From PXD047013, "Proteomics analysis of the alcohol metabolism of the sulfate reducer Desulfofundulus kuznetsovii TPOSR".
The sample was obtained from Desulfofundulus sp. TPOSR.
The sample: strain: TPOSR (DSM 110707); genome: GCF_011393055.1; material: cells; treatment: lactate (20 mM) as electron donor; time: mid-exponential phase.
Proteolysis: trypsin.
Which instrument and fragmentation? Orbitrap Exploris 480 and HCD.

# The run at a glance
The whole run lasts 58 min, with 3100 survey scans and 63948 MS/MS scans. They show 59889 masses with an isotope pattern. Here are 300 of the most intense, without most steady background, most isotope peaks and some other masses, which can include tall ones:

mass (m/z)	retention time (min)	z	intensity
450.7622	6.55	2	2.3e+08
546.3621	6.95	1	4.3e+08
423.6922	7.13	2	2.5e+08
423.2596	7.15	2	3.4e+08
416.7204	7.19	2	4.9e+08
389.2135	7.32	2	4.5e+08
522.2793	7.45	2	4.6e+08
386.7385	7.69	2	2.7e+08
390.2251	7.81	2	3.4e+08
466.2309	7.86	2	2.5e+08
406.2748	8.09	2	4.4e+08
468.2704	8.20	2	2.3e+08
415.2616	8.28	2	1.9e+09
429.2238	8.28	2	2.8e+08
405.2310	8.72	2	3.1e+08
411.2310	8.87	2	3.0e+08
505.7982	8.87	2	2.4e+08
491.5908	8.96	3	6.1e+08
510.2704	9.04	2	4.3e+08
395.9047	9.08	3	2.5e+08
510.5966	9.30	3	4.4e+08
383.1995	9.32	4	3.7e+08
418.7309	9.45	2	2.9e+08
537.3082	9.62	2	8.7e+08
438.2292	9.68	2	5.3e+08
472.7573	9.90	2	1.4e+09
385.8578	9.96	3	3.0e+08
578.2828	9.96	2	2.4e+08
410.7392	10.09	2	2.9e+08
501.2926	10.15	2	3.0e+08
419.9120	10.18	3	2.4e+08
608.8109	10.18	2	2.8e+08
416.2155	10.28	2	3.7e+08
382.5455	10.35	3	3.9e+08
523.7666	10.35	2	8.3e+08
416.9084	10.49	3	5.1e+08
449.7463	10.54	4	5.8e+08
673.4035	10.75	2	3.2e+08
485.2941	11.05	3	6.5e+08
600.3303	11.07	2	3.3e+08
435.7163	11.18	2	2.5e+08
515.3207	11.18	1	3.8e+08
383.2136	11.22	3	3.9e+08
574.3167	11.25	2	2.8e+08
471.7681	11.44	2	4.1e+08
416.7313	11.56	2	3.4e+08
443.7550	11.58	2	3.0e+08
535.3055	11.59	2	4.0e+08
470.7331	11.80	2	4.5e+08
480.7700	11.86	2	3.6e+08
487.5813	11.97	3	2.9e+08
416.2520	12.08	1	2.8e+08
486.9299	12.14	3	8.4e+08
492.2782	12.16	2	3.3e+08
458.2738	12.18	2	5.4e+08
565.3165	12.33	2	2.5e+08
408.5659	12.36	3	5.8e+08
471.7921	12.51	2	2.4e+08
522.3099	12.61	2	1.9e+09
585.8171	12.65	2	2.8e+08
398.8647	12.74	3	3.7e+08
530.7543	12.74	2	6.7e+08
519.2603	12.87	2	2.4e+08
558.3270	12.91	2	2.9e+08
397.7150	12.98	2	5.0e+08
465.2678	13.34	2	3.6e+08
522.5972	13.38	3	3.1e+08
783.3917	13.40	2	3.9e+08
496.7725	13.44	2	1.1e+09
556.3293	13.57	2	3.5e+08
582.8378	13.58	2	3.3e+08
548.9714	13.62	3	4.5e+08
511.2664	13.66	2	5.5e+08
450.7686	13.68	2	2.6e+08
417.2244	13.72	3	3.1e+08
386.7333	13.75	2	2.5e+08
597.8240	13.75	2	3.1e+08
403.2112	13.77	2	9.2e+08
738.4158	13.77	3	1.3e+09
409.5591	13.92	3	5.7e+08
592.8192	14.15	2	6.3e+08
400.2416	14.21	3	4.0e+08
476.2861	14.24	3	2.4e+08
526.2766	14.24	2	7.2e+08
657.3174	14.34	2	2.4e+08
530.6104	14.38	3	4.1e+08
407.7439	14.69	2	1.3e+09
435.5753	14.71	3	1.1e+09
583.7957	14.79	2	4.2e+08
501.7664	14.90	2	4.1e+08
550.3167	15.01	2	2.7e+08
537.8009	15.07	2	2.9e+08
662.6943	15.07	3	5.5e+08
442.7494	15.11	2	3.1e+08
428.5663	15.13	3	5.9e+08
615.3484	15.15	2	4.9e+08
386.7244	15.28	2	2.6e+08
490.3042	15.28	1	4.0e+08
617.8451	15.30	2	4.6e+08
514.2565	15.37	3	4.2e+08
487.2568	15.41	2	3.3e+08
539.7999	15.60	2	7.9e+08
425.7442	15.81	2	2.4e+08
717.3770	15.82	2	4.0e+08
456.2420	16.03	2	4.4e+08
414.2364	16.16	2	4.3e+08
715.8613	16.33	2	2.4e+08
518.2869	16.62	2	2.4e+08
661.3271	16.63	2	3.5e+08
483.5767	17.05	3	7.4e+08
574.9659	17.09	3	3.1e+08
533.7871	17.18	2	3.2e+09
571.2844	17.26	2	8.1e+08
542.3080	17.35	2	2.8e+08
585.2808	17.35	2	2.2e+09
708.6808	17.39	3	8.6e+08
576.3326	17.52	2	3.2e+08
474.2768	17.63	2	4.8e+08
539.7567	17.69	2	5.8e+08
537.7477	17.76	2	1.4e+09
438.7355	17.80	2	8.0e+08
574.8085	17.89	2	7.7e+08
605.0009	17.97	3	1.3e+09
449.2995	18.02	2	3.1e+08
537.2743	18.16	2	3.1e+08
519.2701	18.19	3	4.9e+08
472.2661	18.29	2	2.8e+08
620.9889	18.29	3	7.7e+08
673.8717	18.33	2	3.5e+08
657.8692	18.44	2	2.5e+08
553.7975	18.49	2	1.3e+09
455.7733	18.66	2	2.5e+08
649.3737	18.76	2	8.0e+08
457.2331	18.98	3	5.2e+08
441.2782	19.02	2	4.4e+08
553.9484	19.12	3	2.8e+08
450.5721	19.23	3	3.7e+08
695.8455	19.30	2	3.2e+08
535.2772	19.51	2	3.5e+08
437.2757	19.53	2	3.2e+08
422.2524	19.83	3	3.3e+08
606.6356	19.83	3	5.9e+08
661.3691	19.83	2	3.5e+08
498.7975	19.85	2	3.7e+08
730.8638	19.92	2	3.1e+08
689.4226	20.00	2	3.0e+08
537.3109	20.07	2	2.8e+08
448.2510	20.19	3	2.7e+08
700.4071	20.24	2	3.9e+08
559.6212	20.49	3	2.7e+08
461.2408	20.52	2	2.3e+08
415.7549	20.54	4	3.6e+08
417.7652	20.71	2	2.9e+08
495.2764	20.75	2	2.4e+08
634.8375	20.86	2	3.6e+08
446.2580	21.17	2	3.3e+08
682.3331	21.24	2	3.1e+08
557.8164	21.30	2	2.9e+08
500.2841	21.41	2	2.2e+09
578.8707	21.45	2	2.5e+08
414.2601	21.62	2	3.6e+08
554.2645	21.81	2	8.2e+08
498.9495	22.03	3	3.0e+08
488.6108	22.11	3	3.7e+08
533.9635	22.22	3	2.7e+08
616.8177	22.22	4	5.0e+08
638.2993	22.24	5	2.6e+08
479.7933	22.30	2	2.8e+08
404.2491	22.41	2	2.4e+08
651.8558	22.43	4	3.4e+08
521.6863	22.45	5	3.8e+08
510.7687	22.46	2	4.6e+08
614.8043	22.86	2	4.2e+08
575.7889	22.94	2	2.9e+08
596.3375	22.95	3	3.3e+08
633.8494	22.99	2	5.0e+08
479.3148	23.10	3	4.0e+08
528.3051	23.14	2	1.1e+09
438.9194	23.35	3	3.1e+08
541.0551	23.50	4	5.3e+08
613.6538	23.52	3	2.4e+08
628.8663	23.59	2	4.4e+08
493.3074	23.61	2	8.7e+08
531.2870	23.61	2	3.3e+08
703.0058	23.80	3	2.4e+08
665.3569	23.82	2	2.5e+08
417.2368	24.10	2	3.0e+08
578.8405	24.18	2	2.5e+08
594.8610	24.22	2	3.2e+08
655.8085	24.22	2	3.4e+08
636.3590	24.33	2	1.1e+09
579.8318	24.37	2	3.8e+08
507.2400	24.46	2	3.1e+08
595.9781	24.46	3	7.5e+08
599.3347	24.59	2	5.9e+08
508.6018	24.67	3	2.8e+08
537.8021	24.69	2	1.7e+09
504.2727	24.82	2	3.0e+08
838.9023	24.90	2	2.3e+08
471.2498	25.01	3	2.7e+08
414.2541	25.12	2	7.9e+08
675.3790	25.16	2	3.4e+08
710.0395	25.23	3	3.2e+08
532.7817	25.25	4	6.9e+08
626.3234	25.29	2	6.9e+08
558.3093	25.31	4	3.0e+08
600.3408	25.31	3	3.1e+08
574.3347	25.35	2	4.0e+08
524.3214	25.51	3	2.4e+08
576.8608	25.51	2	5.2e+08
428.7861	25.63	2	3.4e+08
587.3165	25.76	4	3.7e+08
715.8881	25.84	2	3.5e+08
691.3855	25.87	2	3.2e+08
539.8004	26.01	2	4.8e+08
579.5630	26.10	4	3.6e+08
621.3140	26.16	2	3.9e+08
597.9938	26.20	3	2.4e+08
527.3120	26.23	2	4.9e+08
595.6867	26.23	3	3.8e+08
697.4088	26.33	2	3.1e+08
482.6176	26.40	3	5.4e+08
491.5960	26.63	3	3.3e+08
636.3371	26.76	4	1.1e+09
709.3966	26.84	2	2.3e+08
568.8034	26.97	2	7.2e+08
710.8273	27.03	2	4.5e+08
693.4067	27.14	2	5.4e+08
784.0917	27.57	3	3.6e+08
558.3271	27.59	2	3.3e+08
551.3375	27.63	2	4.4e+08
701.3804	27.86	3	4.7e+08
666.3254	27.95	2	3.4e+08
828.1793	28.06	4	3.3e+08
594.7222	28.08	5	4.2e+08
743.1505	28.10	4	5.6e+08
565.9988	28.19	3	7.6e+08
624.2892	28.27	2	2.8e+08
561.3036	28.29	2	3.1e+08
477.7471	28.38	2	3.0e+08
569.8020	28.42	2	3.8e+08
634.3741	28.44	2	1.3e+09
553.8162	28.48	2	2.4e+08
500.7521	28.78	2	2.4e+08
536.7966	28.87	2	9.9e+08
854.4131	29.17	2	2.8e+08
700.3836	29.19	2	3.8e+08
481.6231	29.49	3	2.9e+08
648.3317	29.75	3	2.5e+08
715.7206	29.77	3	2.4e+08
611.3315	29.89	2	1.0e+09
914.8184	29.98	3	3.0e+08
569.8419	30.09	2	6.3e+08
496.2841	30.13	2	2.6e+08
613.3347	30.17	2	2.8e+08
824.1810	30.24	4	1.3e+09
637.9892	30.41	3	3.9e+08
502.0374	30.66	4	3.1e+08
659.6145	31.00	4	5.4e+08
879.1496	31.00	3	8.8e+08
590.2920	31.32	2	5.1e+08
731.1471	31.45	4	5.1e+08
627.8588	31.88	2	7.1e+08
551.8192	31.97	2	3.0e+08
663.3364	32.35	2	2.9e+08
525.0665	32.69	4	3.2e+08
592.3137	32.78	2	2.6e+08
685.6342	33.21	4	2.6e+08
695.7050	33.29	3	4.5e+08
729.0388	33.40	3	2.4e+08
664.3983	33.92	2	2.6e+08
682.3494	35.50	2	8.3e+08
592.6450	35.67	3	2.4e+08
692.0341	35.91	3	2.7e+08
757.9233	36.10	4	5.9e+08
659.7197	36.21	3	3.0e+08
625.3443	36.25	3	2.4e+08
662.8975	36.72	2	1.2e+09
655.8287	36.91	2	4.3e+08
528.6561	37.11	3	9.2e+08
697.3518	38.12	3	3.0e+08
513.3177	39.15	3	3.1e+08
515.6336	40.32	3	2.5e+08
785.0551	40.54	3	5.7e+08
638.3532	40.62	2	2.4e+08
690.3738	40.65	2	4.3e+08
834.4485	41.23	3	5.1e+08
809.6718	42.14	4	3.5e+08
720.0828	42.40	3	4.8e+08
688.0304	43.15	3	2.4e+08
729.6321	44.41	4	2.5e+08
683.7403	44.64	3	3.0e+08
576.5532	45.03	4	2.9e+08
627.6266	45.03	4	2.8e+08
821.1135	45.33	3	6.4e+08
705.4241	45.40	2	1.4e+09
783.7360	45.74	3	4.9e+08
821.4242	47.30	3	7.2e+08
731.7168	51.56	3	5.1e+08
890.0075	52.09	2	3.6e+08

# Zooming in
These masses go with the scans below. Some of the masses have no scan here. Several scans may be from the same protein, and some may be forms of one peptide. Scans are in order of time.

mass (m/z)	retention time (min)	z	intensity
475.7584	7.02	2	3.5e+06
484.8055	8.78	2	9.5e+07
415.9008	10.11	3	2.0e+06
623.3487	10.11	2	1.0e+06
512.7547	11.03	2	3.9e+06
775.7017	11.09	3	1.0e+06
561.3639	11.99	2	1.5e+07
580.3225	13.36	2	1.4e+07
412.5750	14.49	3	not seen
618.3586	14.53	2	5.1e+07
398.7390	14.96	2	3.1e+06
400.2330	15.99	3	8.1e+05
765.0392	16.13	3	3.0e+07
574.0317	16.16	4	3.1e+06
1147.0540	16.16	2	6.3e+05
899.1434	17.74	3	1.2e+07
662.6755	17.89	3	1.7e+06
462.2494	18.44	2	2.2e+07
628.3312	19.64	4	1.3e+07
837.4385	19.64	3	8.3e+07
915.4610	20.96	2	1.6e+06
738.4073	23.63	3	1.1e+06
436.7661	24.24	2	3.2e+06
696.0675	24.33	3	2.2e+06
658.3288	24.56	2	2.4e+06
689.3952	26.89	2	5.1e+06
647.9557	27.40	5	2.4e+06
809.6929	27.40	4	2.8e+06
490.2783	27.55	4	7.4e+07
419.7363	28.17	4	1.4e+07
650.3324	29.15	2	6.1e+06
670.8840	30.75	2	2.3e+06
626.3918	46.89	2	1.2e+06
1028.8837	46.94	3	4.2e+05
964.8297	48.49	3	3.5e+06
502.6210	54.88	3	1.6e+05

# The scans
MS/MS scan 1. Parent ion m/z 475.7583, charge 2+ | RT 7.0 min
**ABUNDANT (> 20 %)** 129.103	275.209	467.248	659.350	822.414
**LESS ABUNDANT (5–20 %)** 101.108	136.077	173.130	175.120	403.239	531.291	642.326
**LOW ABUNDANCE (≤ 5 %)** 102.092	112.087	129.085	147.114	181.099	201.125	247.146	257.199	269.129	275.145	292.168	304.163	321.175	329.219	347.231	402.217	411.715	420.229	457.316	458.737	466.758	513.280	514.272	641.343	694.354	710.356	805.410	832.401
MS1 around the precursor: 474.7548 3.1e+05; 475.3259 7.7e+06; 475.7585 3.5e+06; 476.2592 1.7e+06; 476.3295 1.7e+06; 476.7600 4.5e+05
Putative peptide: KYQQVER (prob. 0.99)
Protein: Peptidoglycan glycosyltransferase RodA (rodA, A0A1M6FJA9, Desulfofundulus thermosubterraneus)
Peak assignments:
mz,ion
101.108,a1
112.087,imm. R-NH3
136.077,imm. Y
175.120,y1
292.168,b2
304.163,y2
321.175,y5-H2O^2
402.217,b3-H2O
411.715,y6^2
420.229,b3
466.758,prec-H2O^2
467.248,prec-NH3^2
513.280,y4-H2O
531.291,y4
641.343,y5-H2O
642.326,y5-NH3
659.350,y5
822.414,y6

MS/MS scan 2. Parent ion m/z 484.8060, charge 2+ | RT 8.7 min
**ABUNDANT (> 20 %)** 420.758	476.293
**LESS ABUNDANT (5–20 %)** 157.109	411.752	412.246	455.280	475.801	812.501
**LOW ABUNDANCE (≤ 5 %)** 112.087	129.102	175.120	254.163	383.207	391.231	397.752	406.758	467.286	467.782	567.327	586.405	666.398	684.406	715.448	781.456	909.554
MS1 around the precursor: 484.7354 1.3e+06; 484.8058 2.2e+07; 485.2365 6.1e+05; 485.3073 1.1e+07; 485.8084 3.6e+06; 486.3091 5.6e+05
Putative peptide: RPELAVRK (prob. 0.99)
Protein: Large ribosomal subunit protein uL13 (rplM, A0A1M6GB11, Desulfofundulus thermosubterraneus)
Peak assignments:
mz,ion
112.087,imm. R-NH3
129.102,y1-H2O
254.163,b2
383.207,b3
397.752,y7-H2O^2
406.758,y7^2
411.752,b7^2
475.801,prec-H2O^2
476.293,prec-NH3^2
567.327,b5
586.405,y5
666.398,b6
715.448,y6
812.501,y7

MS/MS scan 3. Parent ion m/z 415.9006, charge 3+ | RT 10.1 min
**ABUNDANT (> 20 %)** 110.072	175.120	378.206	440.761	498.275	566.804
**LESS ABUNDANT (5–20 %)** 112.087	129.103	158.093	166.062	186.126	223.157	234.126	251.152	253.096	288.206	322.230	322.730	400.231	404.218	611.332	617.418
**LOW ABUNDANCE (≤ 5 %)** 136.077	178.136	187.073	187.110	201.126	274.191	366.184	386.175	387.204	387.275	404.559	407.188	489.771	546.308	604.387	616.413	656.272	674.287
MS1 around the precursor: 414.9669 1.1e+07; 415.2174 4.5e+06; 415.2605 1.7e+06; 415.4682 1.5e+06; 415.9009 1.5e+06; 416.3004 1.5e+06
Putative peptide: LHDLRPNPGAR (prob. 0.99)
Protein: Large ribosomal subunit protein uL15 (rplO, A0A1M6G9G5, Desulfofundulus thermosubterraneus)
Peak assignments:
mz,ion
110.072,imm. H
112.087,imm. R-NH3
158.093,y1-NH3
175.120,y1
223.157,a2
251.152,b2
253.096,HD internal
378.206,y10^3
400.231,y4
440.761,y8^2
498.275,y9^2
566.804,y10^2
611.332,y6

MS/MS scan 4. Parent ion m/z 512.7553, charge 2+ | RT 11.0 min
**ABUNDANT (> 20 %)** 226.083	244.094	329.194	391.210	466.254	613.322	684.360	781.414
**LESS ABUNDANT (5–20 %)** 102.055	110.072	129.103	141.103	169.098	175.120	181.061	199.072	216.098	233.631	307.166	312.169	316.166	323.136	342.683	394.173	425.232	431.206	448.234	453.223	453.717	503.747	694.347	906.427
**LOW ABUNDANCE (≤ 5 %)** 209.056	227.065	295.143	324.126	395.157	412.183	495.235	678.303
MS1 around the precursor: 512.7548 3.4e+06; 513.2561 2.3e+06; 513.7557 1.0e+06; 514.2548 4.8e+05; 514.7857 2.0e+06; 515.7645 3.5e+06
Putative peptide: ENPAFHPGR (prob. 0.99)
Protein: a variant or close relative of Phenylalanine--tRNA ligase beta subunit (pheT, A0A1M6F6K9, Desulfofundulus thermosubterraneus)
Peak assignments:
mz,ion
102.055,a1
110.072,imm. H
141.103,PA-CO internal
169.098,PA internal
175.120,y1
216.098,a2
226.083,b2-H2O
227.065,b2-NH3
233.631,y4^2
244.094,b2
307.166,y5^2
312.169,y3-NH3
316.166,PAF internal
323.136,b3-H2O
329.194,y3
342.683,y6^2
391.210,y7^2
394.173,b4-H2O
395.157,b4-NH3
412.183,b4
448.234,y8^2
453.223,PAFH internal
466.254,y4
503.747,prec-H2O^2
613.322,y5
678.303,b6-H2O
684.360,y6
781.414,y7

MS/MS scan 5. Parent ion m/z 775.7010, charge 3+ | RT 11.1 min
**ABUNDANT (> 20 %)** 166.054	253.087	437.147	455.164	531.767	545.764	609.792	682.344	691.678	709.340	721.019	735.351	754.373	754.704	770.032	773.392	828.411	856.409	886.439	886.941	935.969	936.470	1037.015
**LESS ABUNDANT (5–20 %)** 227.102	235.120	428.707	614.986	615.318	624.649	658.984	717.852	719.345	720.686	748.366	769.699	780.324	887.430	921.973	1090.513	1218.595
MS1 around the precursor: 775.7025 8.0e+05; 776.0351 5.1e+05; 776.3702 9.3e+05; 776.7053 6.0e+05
Putative peptide: VYRGENHPHQAQKPEVW(ox)SM(ox) (prob. 0.90)
Protein: Large ribosomal subunit protein uL13 (rplM, A0A1M6GB11, Desulfofundulus thermosubterraneus)
Peak assignments:
mz,ion
166.054,y1
227.102,PE internal
235.120,HP internal
253.087,y2
428.707,b7^2
437.147,y3-H2O
455.164,y3
545.764,b9^2
609.792,b10^2
709.340,b12^2
719.345,b6
735.351,y12^2
754.373,prec-CH4SO^3
754.704,prec-CH4SO^3 iso1
769.699,prec-H2O^3
770.032,prec-NH3^3
773.392,b13^2
780.324,y6
828.411,a7
856.409,b7
886.439,b15^2
886.941,b15^2 iso1
935.969,b16^2
936.470,b16^2 iso1
1037.015,b17^2
1090.513,b9
1218.595,b10

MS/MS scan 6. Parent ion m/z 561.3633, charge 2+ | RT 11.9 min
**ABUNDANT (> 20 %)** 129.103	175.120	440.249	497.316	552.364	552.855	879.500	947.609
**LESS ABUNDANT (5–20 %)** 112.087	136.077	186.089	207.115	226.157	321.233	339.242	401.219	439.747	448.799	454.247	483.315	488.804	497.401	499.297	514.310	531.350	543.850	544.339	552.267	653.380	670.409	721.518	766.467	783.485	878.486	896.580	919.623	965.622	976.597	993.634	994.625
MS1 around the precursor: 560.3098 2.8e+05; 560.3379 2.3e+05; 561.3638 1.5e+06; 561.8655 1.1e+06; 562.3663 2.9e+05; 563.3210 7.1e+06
Putative peptide: KPIILRPER (prob. 0.99)
Protein: Phenylalanine--tRNA ligase beta subunit (pheT, A0A1M6F6K9, Desulfofundulus thermosubterraneus)
Peak assignments:
mz,ion
112.087,imm. R-NH3
175.120,y1
226.157,b2
321.233,b3-H2O
339.242,b3
401.219,y3
448.799,y7^2
488.804,y8-NH3^2
497.316,y8^2
552.364,prec-H2O^2
552.855,prec-NH3^2
653.380,y5-NH3
670.409,y5
721.518,b6
766.467,y6-NH3
783.485,y6
896.580,y7
919.623,a8
947.609,b8
976.597,y8-NH3
993.634,y8

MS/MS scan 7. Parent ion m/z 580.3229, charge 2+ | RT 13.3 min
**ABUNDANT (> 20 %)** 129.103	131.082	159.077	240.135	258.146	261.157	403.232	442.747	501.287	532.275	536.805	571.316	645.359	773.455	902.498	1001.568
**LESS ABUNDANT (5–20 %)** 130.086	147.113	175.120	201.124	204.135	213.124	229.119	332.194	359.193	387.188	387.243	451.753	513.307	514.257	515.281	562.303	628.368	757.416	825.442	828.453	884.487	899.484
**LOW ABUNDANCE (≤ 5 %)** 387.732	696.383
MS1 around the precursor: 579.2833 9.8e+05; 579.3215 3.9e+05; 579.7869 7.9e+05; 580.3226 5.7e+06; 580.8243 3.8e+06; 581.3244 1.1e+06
Putative peptide: SAVEKIEAAGGK (prob. 0.99)
Protein: Large ribosomal subunit protein uL15 (rplO, A0A1M6G9G5, Desulfofundulus thermosubterraneus)
Peak assignments:
mz,ion
129.103,y1-H2O
130.086,y1-NH3
131.082,a2
147.113,y1
159.077,b2
201.124,VE-CO internal
204.135,y2
229.119,VE internal
240.135,b3-H2O
258.146,b3
261.157,y3
332.194,y4
359.193,a4
387.188,b4
403.232,y5
442.747,y9-H2O^2
451.753,y9^2
501.287,y10^2
515.281,b5
532.275,y6
536.805,y11^2
571.316,prec-H2O^2
628.368,b6
645.359,y7
757.416,b7
773.455,y8
828.453,b8
884.487,y9-H2O
899.484,b9
902.498,y9
1001.568,y10

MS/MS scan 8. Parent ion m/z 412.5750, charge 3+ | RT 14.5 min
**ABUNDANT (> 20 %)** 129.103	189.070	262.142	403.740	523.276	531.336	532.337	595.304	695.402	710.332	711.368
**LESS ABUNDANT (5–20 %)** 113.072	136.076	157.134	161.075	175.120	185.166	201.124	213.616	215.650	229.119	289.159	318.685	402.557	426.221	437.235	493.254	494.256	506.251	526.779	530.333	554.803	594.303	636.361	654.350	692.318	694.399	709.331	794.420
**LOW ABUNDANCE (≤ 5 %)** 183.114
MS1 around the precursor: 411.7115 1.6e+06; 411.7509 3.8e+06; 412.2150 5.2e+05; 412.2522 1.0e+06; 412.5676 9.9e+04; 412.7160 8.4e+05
Putative peptide: KAIVGMLPHNR (prob. 0.99)
Protein: Large ribosomal subunit protein uL13 (rplM, A0A1M6GB11, Desulfofundulus thermosubterraneus)
Peak assignments:
mz,ion
175.120,y1
183.114,b2-NH3
213.616,y3^2
262.142,y4^2
289.159,y2
318.685,y5^2
426.221,y3
506.251,y4-NH3
523.276,y4
636.361,y5

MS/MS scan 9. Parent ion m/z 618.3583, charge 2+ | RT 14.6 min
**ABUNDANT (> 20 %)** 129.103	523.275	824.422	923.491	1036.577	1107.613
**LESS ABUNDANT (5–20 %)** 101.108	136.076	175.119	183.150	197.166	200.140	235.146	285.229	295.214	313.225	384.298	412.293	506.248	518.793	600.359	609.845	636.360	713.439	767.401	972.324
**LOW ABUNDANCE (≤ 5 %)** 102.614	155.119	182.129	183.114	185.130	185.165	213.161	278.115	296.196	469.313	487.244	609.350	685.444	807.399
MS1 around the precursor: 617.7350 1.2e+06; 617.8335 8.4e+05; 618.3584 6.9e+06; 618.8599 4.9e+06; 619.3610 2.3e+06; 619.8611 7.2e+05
The same neutral mass as scan 8, in a different charge state and at about the same time. The peaks in common include scan 8's y1, y4 and y5.
Putative peptide: KAIVGMLPHNR (prob. 0.99)
Protein: Large ribosomal subunit protein uL13 (rplM, A0A1M6GB11, Desulfofundulus thermosubterraneus)
Peak assignments:
mz,ion
101.108,a1
175.119,y1
182.129,b2-H2O
183.114,b2-NH3
185.130,AI internal
185.165,IV-CO internal
200.140,b2
213.161,IV internal
285.229,a3
295.214,b3-H2O
296.196,b3-NH3
313.225,b3
384.298,a4
412.293,b4
469.313,b5
506.248,y4-NH3
518.793,y9^2
523.275,y4
600.359,b6
609.350,prec-H2O^2
609.845,prec-NH3^2
636.360,y5
685.444,a7
713.439,b7
767.401,y6
807.399,y7-NH3
824.422,y7
923.491,y8
1036.577,y9
1107.613,y10

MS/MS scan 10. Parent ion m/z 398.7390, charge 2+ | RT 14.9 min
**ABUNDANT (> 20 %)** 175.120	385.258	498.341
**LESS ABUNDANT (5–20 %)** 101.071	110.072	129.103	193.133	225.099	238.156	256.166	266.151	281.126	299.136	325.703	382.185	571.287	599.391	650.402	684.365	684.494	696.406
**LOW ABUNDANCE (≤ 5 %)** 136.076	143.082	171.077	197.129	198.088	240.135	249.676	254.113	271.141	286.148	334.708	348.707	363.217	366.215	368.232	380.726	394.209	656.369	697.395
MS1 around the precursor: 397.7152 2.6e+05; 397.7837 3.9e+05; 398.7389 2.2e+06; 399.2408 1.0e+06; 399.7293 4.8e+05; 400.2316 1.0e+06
Putative peptide: unknown

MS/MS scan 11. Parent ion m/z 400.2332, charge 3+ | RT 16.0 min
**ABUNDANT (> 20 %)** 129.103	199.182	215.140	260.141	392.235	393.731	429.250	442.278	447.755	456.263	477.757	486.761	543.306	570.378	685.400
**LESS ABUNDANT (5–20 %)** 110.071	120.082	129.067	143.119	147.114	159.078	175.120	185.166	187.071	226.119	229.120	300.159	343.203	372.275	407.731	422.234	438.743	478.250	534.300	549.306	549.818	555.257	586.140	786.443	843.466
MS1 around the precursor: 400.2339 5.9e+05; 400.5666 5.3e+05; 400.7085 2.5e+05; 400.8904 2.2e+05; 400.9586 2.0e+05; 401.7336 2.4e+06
Putative peptide: ILDATDKPLGR (prob. 0.99)
Protein: Large ribosomal subunit protein uL13 (rplM, A0A1M6GB11, Desulfofundulus thermosubterraneus)
Peak assignments:
mz,ion
159.078,DA-CO internal
175.120,y1
187.071,DA internal
199.182,a2
229.120,LD internal
300.159,LDA internal
343.203,y6^2
393.731,y7^2
429.250,y8^2
442.278,y4
477.757,y9-H2O^2
478.250,y9-NH3^2
486.761,y9^2
534.300,y10-H2O^2
543.306,y10^2
570.378,y5
685.400,y6
786.443,y7

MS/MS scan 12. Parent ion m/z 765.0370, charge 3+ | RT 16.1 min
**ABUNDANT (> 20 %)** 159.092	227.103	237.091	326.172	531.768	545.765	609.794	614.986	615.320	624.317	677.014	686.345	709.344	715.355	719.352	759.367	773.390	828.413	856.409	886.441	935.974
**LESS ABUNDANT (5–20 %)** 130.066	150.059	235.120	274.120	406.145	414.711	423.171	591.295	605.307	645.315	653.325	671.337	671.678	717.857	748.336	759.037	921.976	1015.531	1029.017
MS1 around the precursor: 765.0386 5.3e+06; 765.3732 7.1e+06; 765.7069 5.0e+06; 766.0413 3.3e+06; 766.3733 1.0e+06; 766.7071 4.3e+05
Against scan 5, the neutral mass is about 31.99 Da lighter. The peaks in common include that scan's b6, b7, b9^2, b10^2, b12^2, b13^2, b15^2 and b16^2. Shifted by that mass: that scan's y3 to 423.171, y6 to 748.336.
Putative peptide: VYRGENHPHQAQKPEVWSM (prob. 0.99)
Protein: Large ribosomal subunit protein uL13 (rplM, A0A1M6GB11, Desulfofundulus thermosubterraneus)
Peak assignments:
mz,ion
150.059,y1
159.092,imm. W
227.103,PE internal
235.120,HP internal
237.091,y2
274.120,WS internal
326.172,PEV internal
423.171,y3
545.765,b9^2
605.307,b5
609.794,b10^2
645.315,b11^2
709.344,b12^2
719.352,b6
748.336,y6
759.037,prec-H2O^3
759.367,prec-NH3^3
773.390,b13^2
828.413,a7
856.409,b7
886.441,b15^2
935.974,b16^2
1029.017,b17^2

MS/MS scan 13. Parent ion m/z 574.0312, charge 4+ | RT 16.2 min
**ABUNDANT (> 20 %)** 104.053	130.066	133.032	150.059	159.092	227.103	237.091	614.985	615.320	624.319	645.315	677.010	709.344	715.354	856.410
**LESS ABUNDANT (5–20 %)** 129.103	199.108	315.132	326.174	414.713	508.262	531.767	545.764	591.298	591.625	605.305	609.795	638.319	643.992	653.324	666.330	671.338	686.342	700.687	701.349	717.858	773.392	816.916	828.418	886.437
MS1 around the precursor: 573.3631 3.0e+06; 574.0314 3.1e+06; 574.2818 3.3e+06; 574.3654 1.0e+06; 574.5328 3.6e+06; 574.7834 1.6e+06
Same neutral mass as scan 12, in a different charge state and at about the same time. The peaks in common include that scan's b9^2, b10^2, b11^2, b12^2, b13^2, b15^2, y1 and y2.
Putative peptide: VYRGENHPHQAQKPEVWSM (prob. 0.99)
Protein: Large ribosomal subunit protein uL13 (rplM, A0A1M6GB11, Desulfofundulus thermosubterraneus)
Peak assignments:
mz,ion
104.053,imm. M
150.059,y1
159.092,imm. W
199.108,PE-CO internal
227.103,PE internal
237.091,y2
326.174,PEV internal
545.764,b9^2
591.298,b15^3
605.305,b5
609.795,b10^2
624.319,b16^3
645.315,b11^2
686.342,b17^3
709.344,b12^2
715.354,b18^3
773.392,b13^2
828.418,a7
856.410,b7
886.437,b15^2

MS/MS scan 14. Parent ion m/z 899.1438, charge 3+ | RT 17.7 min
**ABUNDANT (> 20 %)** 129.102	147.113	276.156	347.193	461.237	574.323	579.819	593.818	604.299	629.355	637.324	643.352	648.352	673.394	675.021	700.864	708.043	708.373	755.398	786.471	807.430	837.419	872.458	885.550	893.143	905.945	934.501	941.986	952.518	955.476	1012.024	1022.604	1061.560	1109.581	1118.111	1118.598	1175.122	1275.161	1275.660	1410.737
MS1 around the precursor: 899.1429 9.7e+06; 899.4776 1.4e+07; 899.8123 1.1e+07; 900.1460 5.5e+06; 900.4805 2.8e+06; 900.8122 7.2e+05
Putative peptide: GKHRPQFTPHVDTGDHVIVINAEK (prob. 0.99)
Protein: Large ribosomal subunit protein uL13 (rplM, A0A1M6GB11, Desulfofundulus thermosubterraneus)
Peak assignments:
mz,ion
129.102,y1-H2O
147.113,y1
276.156,y2
347.193,y3
461.237,y4
574.323,y5
593.818,b10^2
643.352,b11^2
648.352,y12^2
673.394,y6
700.864,b12^2
755.398,y14^2
786.471,y7
837.419,b15^2
872.458,y16^2
885.550,y8
893.143,prec-H2O^3
905.945,b16^2
934.501,b8-H2O
952.518,b8
955.476,b17^2
1012.024,b18^2
1022.604,y9
1061.560,b19^2
1109.581,b20-NH3^2
1118.111,b20^2
1175.122,b21^2
1275.161,b23^2
1275.660,b23^2 iso1
1410.737,y13

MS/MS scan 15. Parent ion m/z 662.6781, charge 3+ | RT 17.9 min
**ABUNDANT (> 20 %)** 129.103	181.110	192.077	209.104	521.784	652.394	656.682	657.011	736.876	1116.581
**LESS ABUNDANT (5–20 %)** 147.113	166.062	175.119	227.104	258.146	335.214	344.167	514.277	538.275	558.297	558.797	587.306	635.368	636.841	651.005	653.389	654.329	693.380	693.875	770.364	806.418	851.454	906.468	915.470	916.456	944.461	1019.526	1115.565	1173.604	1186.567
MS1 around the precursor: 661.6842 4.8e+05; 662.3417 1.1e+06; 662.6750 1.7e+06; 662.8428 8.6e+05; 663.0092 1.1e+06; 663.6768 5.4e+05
Putative peptide: SGGGVRPGFEGGQMPLQRR (prob. 0.90)
Protein: Large ribosomal subunit protein uL15 (rplO, A0A1M6G9G5, Desulfofundulus thermosubterraneus)
Peak assignments:
mz,ion
175.119,y1
335.214,y5^2
514.277,b6
521.784,y9^2
652.394,y5-NH3
656.682,prec-H2O^3
657.011,prec-NH3^3
736.876,y13^2
806.418,y14-NH3^2
906.468,b18^2
944.461,b10
1186.567,b13

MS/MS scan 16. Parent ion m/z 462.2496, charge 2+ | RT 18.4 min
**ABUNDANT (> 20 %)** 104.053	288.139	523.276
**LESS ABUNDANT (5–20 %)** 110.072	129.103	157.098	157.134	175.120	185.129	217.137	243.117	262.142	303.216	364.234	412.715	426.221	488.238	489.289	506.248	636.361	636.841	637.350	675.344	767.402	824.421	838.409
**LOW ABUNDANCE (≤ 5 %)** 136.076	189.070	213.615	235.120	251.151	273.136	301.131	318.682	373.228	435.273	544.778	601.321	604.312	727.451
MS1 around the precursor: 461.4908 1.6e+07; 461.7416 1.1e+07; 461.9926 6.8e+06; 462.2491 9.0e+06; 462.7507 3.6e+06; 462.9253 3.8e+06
Against scan 9, the neutral mass is about 312.22 Da lighter. Shared peaks include that scan's y1, y4, y5, y6 and y7. Moved by the same mass: scan 9's b5 to 157.098 (b2 here), b6 to 288.139 (b3 here).
Putative peptide: VGMLPHNR (prob. 0.99)
Protein: Large ribosomal subunit protein uL13 (rplM, A0A1M6GB11, Desulfofundulus thermosubterraneus)
Peak assignments:
mz,ion
104.053,imm. M
110.072,imm. H
129.103,a2
157.098,b2
175.120,y1
189.070,GM internal
235.120,PH internal
262.142,y4^2
288.139,b3
318.682,y5^2
412.715,y7^2
426.221,y3
506.248,y4-NH3
523.276,y4
636.361,y5
767.402,y6
824.421,y7

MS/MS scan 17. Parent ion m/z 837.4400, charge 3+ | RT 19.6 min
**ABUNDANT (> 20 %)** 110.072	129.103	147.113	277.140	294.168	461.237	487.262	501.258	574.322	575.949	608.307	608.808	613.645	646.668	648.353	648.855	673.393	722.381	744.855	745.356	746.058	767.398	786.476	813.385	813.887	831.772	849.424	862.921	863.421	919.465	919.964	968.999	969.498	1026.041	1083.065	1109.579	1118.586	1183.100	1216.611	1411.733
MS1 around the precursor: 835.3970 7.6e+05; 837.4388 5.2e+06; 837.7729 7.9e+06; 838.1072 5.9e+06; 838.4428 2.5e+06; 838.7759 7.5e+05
Compared with scan 14, this peptide measures about 185.11 Da lighter. Recurring here: that scan's y1, y4, y5, y6, y7 and y12^2. Moved by the same mass, divided by the ion's charge: scan 14's b8 to 767.398 (b6 here), b10^2 to 501.258 (b8^2 here), b12^2 to 608.307 (b10^2 here), b15^2 to 744.855 (b13^2 here), b16^2 to 813.385 (b14^2 here).
Putative peptide: HRPQFTPHVDTGDHVIVINAEK (prob. 0.99)
Protein: Large ribosomal subunit protein uL13 (rplM, A0A1M6GB11, Desulfofundulus thermosubterraneus)
Peak assignments:
mz,ion
110.072,imm. H
129.103,y1-H2O
147.113,y1
277.140,b2-NH3
294.168,b2
461.237,y4
501.258,b8^2
574.322,y5
608.307,b10^2
608.808,b10^2 iso1
648.353,y12^2
648.855,y12^2 iso1
673.393,y6
744.855,b13^2
745.356,b13^2 iso1
767.398,b6
786.476,y7
813.385,b14^2
813.887,b14^2 iso1
862.921,b15^2
863.421,b15^2 iso1
919.465,b16^2
919.964,b16^2 iso1
968.999,b17^2

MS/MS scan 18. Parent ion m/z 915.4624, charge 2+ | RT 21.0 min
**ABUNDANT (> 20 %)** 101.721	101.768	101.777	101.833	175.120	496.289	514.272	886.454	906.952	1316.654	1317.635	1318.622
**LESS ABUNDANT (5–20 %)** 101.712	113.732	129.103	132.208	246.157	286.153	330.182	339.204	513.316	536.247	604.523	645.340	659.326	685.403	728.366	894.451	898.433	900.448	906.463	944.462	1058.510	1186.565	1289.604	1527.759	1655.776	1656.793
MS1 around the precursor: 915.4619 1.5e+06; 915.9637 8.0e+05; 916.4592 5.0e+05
Relative to scan 15, the neutral mass is about 156.10 Da lighter. Shared peaks include that scan's b6, b10, b13 and y1.
Putative peptide: SGGGVRPGFEGGQMPLQR (prob. 0.90)
Protein: Large ribosomal subunit protein uL15 (rplO, A0A1M6G9G5, Desulfofundulus thermosubterraneus)
Peak assignments:
mz,ion
175.120,y1
286.153,y2-NH3
339.204,PLQ internal
496.289,y4-NH3
513.316,y4
514.272,b6
728.366,y13-NH3^2
886.454,y8
906.463,prec-H2O^2
906.952,prec-NH3^2
944.462,b10
1058.510,b12
1186.565,b13
1316.654,y12
1527.759,b16
1655.776,b17
1656.793,b17 iso1

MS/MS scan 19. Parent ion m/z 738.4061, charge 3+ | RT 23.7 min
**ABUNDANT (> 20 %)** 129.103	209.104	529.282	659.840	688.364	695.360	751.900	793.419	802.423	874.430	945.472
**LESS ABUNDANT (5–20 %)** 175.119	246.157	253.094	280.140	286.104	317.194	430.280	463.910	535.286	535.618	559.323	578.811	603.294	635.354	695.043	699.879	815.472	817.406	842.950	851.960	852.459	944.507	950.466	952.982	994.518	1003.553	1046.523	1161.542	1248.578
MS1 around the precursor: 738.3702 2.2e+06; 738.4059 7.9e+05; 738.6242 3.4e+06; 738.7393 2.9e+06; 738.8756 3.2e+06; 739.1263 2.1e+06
Putative peptide: AHAFSKSAVEKIEAAGGKAEVI (prob. 0.60)
Protein: Large ribosomal subunit protein uL15 (rplO, A0A1M6G9G5, Desulfofundulus thermosubterraneus), if the peptide is right
Peak assignments:
mz,ion
209.104,b2
280.140,b3
578.811,b11^2
635.354,b12^2
699.879,b13^2
815.472,y9
944.507,y10
Likely co-fragmented peptide: HDKRFEHPTGIAITVSDTAGEEEIAAR [z=4] - y1 175.119, y2 246.157, b2 253.094, y3 317.194, y4 430.280, y5 559.323, y6 688.364, y7 817.406, y8 874.430, y9 945.472, b7 950.466, y11 1161.542, y12 1248.578

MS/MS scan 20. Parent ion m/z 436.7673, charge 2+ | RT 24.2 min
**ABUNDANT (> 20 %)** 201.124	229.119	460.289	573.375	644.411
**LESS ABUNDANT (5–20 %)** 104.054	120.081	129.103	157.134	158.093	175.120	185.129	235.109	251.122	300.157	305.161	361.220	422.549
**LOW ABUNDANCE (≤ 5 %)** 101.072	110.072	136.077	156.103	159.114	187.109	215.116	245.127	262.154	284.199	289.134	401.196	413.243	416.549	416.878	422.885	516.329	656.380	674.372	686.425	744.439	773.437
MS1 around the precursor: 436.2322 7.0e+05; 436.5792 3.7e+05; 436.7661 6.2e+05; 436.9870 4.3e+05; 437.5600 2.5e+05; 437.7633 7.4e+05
Putative peptide: DIALVVSR (prob. 0.99)
Protein: Phenylalanine--tRNA ligase beta subunit (pheT, A0A1M6F6K9, Desulfofundulus thermosubterraneus)
Peak assignments:
mz,ion
157.134,IA-CO internal
158.093,y1-NH3
159.114,VS-CO internal
175.120,y1
185.129,IA internal
187.109,VS internal
201.124,a2
229.119,b2
245.127,y2-NH3
262.154,y2
284.199,ALV internal
300.157,b3
361.220,y3
413.243,b4
460.289,y4
573.375,y5
644.411,y6

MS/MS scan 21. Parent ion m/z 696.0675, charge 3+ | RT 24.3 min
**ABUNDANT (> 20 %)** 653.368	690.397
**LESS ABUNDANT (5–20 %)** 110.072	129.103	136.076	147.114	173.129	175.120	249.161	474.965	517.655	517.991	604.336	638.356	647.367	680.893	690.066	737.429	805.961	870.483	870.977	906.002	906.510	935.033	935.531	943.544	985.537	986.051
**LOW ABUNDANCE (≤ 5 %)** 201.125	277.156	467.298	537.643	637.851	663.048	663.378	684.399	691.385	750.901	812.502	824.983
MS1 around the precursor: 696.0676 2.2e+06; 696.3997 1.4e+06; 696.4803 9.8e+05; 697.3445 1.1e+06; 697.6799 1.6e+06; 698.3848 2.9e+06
Putative peptide: VTGYDELLARRPELAVRK (prob. 0.60)
Protein: Large ribosomal subunit protein uL13 (rplM, A0A1M6GB11, Desulfofundulus thermosubterraneus), if the peptide is right
Peak assignments:
mz,ion
129.103,y1-H2O
136.076,imm. Y
147.114,y1
173.129,a2
201.125,b2
637.851,b11^2
638.356,b11^2 iso1
663.048,y17^3
663.378,y17^3 iso1
690.066,prec-H2O^3
690.397,prec-NH3^3
750.901,b13^2
812.502,y7
824.983,y14-NH3^2
906.510,y15-NH3^2
935.033,y16-NH3^2
935.531,y16-NH3^2 iso1
943.544,y16^2

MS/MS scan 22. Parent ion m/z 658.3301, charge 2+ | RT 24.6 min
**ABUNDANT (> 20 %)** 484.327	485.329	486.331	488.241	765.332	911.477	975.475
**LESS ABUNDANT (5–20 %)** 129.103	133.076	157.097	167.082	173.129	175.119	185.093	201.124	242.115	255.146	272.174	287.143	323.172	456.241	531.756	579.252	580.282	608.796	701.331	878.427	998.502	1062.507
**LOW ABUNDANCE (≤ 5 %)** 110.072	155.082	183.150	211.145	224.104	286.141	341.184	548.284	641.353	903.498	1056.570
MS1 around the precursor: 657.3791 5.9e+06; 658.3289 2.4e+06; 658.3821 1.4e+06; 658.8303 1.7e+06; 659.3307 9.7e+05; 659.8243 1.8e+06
Putative peptide: VGPSPLWM(ox)QER (prob. 0.99)
Protein: Phenylalanine--tRNA ligase beta subunit (pheT, A0A1M6F6K9, Desulfofundulus thermosubterraneus)
Peak assignments:
mz,ion
129.103,a2
155.082,GP internal
157.097,b2
167.082,PS-H2O internal
175.119,y1
183.150,PL-CO internal
185.093,PS internal
211.145,PL internal
224.104,GPS-H2O internal
242.115,GPS internal
323.172,b4-H2O
341.184,b4
456.241,y7-CH4SO^2
488.241,y7^2
531.756,y8^2
548.284,y9-CH4SO^2
579.252,y4
580.282,y9^2
608.796,y10^2
765.332,y5
878.427,y6
911.477,y7-CH4SO
975.475,y7
998.502,y8-CH4SO
1062.507,y8

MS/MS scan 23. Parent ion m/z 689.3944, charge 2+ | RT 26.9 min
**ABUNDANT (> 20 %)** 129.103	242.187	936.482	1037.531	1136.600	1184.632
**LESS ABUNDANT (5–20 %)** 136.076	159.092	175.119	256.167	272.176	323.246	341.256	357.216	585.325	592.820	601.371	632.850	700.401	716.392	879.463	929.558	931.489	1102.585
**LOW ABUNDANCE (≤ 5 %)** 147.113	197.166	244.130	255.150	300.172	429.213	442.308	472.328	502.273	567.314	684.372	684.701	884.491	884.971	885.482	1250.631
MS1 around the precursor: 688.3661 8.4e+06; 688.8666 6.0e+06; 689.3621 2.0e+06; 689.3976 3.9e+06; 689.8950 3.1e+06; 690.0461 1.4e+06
Putative peptide: LKVTGYDELLAR (prob. 0.99)
Protein: Large ribosomal subunit protein uL13 (rplM, A0A1M6GB11, Desulfofundulus thermosubterraneus)
Peak assignments:
mz,ion
136.076,imm. Y
175.119,y1
242.187,b2
323.246,b3-H2O
341.256,b3
442.308,b4
472.328,y4
601.371,y5
632.850,y11^2
716.392,y6
879.463,y7
936.482,y8
1037.531,y9
1136.600,y10

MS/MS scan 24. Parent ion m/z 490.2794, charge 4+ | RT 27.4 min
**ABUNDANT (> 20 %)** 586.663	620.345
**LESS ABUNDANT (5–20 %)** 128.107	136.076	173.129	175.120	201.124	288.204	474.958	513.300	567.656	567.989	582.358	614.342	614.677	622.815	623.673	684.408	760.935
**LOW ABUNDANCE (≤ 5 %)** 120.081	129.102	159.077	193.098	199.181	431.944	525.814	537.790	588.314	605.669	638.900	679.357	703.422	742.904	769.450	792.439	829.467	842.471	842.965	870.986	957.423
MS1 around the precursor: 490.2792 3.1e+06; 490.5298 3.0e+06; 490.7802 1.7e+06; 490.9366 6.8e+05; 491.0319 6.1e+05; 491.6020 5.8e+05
Putative peptide: VTGYDELLARRPELAVR (prob. 0.99)
Protein: Large ribosomal subunit protein uL13 (rplM, A0A1M6GB11, Desulfofundulus thermosubterraneus)
Peak assignments:
mz,ion
136.076,imm. Y
159.077,TG internal
173.129,a2
175.120,y1
201.124,b2
431.944,y11^3
474.958,y12^3
513.300,y13^3
525.814,y9-NH3^2
567.656,y14^3
567.989,y14^3 iso1
582.358,y10-NH3^2
586.663,y15^3
620.345,y16^3
638.900,y11-NH3^2
684.408,y6
703.422,y12-NH3^2
760.935,y13-NH3^2
769.450,y13^2
842.471,y14-NH3^2
842.965,b15^2

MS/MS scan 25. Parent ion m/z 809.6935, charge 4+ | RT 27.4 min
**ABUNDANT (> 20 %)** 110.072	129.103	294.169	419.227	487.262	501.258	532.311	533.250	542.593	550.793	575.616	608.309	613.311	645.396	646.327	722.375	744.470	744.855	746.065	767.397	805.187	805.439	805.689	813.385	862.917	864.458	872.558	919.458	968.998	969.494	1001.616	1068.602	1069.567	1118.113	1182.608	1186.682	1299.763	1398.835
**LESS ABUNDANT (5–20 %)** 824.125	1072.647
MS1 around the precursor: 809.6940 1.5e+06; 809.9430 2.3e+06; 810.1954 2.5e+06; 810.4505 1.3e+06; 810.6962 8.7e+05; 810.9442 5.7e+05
Against scan 17, the neutral mass is about 725.45 Da heavier. The peaks in common include that scan's b6, b8^2, b10^2, b13^2, b14^2, b15^2, b16^2 and b17^2. Shifted by that mass: scan 17's y1 to 872.558 (y8 here), y4 to 1186.682 (y11 here), y5 to 1299.763 (y12 here), y6 to 1398.835 (y13 here).
Putative peptide: HRPQFTPHVDTGDHVIVINAEKVILTGNK (prob. 0.99)
Protein: Large ribosomal subunit protein uL13 (rplM, A0A1M6GB11, Desulfofundulus thermosubterraneus)
Peak assignments:
mz,ion
110.072,imm. H
129.103,y1-H2O
294.169,b2
419.227,y4
501.258,b8^2
532.311,y5
542.593,b14^3
550.793,b9^2
575.616,b15^3
608.309,b10^2
613.311,b16^3
645.396,y6
646.327,b17^3
744.470,y7
744.855,b13^2
767.397,b6
805.187,prec-H2O^4
805.439,prec-NH3^4
805.689,prec-NH3^4 iso1
813.385,b14^2
862.917,b15^2
864.458,b7
872.558,y8
919.458,b16^2
968.998,b17^2
969.494,b17^2 iso1
1001.616,y9
1068.602,y20^2
1072.647,y10
1118.113,y21^2
1182.608,b21^2
1186.682,y11
1299.763,y12
1398.835,y13

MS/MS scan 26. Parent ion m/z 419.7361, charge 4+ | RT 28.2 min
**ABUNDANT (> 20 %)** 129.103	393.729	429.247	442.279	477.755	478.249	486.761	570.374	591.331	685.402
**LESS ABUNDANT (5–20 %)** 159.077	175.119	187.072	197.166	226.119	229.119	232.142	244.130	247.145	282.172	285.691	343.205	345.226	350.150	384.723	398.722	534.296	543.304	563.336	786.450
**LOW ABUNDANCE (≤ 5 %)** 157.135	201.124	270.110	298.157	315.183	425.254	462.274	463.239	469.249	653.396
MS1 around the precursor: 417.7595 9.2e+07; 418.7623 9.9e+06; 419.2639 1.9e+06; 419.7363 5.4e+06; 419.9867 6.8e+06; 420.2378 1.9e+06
Compared with scan 11, this peptide measures about 477.24 Da heavier. The peaks in common include scan 11's y5, y6, y6^2, y7, y7^2, y8^2, y9^2 and y10^2.
Putative peptide: KWYILDATDKPLGR (prob. 0.99)
Protein: Large ribosomal subunit protein uL13 (rplM, A0A1M6GB11, Desulfofundulus thermosubterraneus)
Peak assignments:
mz,ion
159.077,DA-CO internal
175.119,y1
187.072,DA internal
201.124,LD-CO internal
229.119,LD internal
232.142,y2
244.130,DK internal
285.691,y5^2
298.157,b2-NH3
315.183,b2
343.205,y6^2
345.226,y3
350.150,WY internal
384.723,y7-H2O^2
393.729,y7^2
425.254,y4-NH3
429.247,y8^2
442.279,y4
463.239,WYI internal
477.755,y9-H2O^2
478.249,b3
486.761,y9^2
534.296,y10-H2O^2
543.304,y10^2
563.336,a4
570.374,y5
591.331,b4
685.402,y6
786.450,y7

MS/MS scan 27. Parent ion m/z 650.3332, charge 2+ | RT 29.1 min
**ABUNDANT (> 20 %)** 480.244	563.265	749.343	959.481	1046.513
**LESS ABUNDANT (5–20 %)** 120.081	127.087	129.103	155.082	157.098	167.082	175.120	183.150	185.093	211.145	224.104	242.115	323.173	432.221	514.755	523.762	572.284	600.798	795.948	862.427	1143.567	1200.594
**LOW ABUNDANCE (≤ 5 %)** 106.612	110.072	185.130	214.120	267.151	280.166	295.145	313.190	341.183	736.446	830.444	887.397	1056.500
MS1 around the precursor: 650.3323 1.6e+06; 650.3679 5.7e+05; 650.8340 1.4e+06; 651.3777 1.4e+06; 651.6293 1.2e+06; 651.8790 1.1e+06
Compared with scan 22, this peptide measures about 15.99 Da lighter. Recurring here: scan 22's b2, b4 and y1. Moved by the same mass, divided by the ion's charge: scan 22's y4 to 563.265, y5 to 749.343, y6 to 862.427, y7 to 959.481, y7^2 to 480.244.
Putative peptide: VGPSPLWMQER (prob. 0.99)
Protein: Phenylalanine--tRNA ligase beta subunit (pheT, A0A1M6F6K9, Desulfofundulus thermosubterraneus)
Peak assignments:
mz,ion
127.087,GP-CO internal
129.103,a2
155.082,GP internal
157.098,b2
167.082,PS-H2O internal
175.120,y1
183.150,PL-CO internal
185.093,PS internal
211.145,PL internal
224.104,GPS-H2O internal
242.115,GPS internal
313.190,a4
323.173,b4-H2O
341.183,b4
432.221,y3
480.244,y7^2
514.755,y8-H2O^2
523.762,y8^2
563.265,y4
572.284,y9^2
600.798,y10^2
749.343,y5
862.427,y6
959.481,y7
1046.513,y8
1143.567,y9
1200.594,y10

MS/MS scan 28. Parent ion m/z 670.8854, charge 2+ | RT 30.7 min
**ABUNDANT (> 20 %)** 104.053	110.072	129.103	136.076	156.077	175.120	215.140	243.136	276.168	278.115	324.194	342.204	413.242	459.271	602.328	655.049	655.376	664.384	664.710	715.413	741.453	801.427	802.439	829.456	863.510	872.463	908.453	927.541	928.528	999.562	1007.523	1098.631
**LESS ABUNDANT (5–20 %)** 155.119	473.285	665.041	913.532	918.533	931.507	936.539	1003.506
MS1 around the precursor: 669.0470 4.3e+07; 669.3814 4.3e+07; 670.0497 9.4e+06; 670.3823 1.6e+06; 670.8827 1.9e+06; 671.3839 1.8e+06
Putative peptide: EIVAVNIEALNR (prob. 0.99)
Protein: Large ribosomal subunit protein uL15 (rplO, A0A1M6G9G5, Desulfofundulus thermosubterraneus)
Peak assignments:
mz,ion
175.120,y1
215.140,a2
243.136,b2
324.194,b3-H2O
342.204,b3
413.242,b4
473.285,y4
602.328,y5
715.413,y6
829.456,y7
928.528,y8
999.562,y9
1098.631,y10
Likely co-fragmented peptide: LSHQEVVDVMAENVGNLR [z=3] - y4 459.271, y7 801.427, y8 872.463, b8 908.453, y9 1003.506, b9 1007.523

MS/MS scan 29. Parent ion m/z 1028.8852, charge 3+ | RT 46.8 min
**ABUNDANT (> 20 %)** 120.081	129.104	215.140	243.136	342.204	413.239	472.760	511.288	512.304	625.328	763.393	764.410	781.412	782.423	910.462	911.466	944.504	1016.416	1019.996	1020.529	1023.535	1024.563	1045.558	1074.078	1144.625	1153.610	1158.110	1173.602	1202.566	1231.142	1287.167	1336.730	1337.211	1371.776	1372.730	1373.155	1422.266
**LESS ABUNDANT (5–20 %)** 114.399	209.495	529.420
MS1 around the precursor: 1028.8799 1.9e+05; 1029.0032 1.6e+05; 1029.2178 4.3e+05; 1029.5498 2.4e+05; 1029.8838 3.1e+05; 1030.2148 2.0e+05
Relative to scan 28, the neutral mass is about 1743.88 Da heavier. Recurring here: that scan's b2, b3 and b4.
Putative peptide: EIVAVNIEALNRFEDGAVVTPETLLSER (prob. 0.90)
Protein: Large ribosomal subunit protein uL15 (rplO, A0A1M6G9G5, Desulfofundulus thermosubterraneus)
Peak assignments:
mz,ion
120.081,imm. F
215.140,a2
243.136,b2
342.204,b3
413.239,b4
472.760,y8^2
512.304,b5
944.504,y8
1020.529,b19^2
1045.558,y9
1144.625,y10
1173.602,y21^2
1287.167,y23^2

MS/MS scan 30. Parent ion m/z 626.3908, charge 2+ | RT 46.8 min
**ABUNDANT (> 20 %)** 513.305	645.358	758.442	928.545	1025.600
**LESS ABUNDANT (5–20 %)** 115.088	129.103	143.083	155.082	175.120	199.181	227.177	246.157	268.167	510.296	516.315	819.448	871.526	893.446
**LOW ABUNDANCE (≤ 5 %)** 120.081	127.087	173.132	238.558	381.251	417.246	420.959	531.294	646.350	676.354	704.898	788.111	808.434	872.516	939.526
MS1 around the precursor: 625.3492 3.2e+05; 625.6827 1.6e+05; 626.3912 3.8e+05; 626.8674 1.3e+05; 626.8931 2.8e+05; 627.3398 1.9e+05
Putative peptide: LLPGLLEVLER (prob. 0.99)
Protein: Phenylalanine--tRNA ligase beta subunit (pheT, A0A1M6F6K9, Desulfofundulus thermosubterraneus)
Peak assignments:
mz,ion
127.087,PG-CO internal
155.082,PG internal
175.120,y1
199.181,a2
227.177,b2
268.167,LPG internal
381.251,b4
417.246,y3
510.296,PGLLE internal
513.305,y9^2
516.315,y4
645.358,y5
758.442,y6
871.526,y7
928.545,y8
1025.600,y9

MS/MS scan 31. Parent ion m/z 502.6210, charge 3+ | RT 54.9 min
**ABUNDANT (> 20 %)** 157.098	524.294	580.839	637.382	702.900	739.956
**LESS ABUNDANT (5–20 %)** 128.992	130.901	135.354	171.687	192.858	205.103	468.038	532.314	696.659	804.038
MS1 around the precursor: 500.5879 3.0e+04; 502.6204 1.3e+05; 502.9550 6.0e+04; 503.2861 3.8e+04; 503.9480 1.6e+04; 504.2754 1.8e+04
Putative peptide: TMLLPGLLEVLER plus a sodium ion in place of a proton (+21.982 Da), site not determined (prob. 0.30)
Protein: Phenylalanine--tRNA ligase beta subunit (pheT, A0A1M6F6K9, Desulfofundulus thermosubterraneus), if the peptide is right
Peak assignments:
mz,ion
205.103,a2
524.294,y9^2
580.839,y10^2
637.382,y11^2
702.900,y12^2

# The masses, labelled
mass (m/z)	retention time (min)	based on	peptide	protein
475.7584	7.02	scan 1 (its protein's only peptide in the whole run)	KYQQVER	rodA (rests on one peptide)
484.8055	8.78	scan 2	RPELAVRK	rplM
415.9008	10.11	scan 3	LHDLRPNPGAR	rplO
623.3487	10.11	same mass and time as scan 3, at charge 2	LHDLRPNPGAR	rplO
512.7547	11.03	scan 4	ENPAFHPGR	a variant or close relative of pheT
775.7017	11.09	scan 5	VYRGENHPHQAQKPEVW(ox)SM(ox)	rplM
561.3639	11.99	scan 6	KPIILRPER	pheT
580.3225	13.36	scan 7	SAVEKIEAAGGK	rplO
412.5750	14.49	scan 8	KAIVGMLPHNR	rplM
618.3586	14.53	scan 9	KAIVGMLPHNR	rplM
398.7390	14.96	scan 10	no label	-
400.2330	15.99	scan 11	ILDATDKPLGR	rplM
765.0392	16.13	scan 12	VYRGENHPHQAQKPEVWSM	rplM
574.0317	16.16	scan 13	VYRGENHPHQAQKPEVWSM	rplM
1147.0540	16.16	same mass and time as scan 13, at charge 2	VYRGENHPHQAQKPEVWSM	rplM
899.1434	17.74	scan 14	GKHRPQFTPHVDTGDHVIVINAEK	rplM
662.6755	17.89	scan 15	SGGGVRPGFEGGQMPLQRR	rplO
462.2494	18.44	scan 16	VGMLPHNR	rplM
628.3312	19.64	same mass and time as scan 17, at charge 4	HRPQFTPHVDTGDHVIVINAEK	rplM
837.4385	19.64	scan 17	HRPQFTPHVDTGDHVIVINAEK	rplM
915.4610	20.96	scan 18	SGGGVRPGFEGGQMPLQR	rplO
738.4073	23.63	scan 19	AHAFSKSAVEKIEAAGGKAEVI (uncertain)	rplO, if the peptide is right
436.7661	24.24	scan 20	DIALVVSR	pheT
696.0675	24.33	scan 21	VTGYDELLARRPELAVRK (uncertain)	rplM, if the peptide is right
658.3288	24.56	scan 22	VGPSPLWM(ox)QER	pheT
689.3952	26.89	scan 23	LKVTGYDELLAR	rplM
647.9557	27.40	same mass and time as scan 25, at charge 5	HRPQFTPHVDTGDHVIVINAEKVILTGNK	rplM
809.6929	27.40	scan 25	HRPQFTPHVDTGDHVIVINAEKVILTGNK	rplM
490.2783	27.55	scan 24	VTGYDELLARRPELAVR	rplM
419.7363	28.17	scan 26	KWYILDATDKPLGR	rplM
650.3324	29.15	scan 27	VGPSPLWMQER	pheT
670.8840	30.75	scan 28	EIVAVNIEALNR	rplO
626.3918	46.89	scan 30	LLPGLLEVLER	pheT
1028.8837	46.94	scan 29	EIVAVNIEALNRFEDGAVVTPETLLSER	rplO
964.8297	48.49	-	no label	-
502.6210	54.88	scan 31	TMLLPGLLEVLER with a sodium ion in place of a proton (+21.982 Da) (unlocalised) (only a guess)	pheT, if the peptide is right

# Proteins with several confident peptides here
- Scans 2, 5, 8, 9, 11, 12, 13, 14, 16, 17, 23, 24, 25 and 26: 11 peptides of Large ribosomal subunit protein uL13 (rplM, A0A1M6GB11, Desulfofundulus thermosubterraneus). These scans cover residues 15-28, 39-69, 85-114 and 125-143 of its 143 residues. Scan 21 may belong here too.
- Scans 3, 7, 15, 18, 28 and 29: 6 peptides of Large ribosomal subunit protein uL15 (rplO, A0A1M6G9G5, Desulfofundulus thermosubterraneus). These scans cover residues 4-14, 43-61, 75-102 and 133-144 of its 148 residues. Scan 19 may belong here too.
- Scans 4, 6, 20, 22, 27 and 30: 5 peptides of Phenylalanine--tRNA ligase beta subunit (pheT, A0A1M6F6K9, Desulfofundulus thermosubterraneus) or of its close relatives. Scan 31 may belong here too.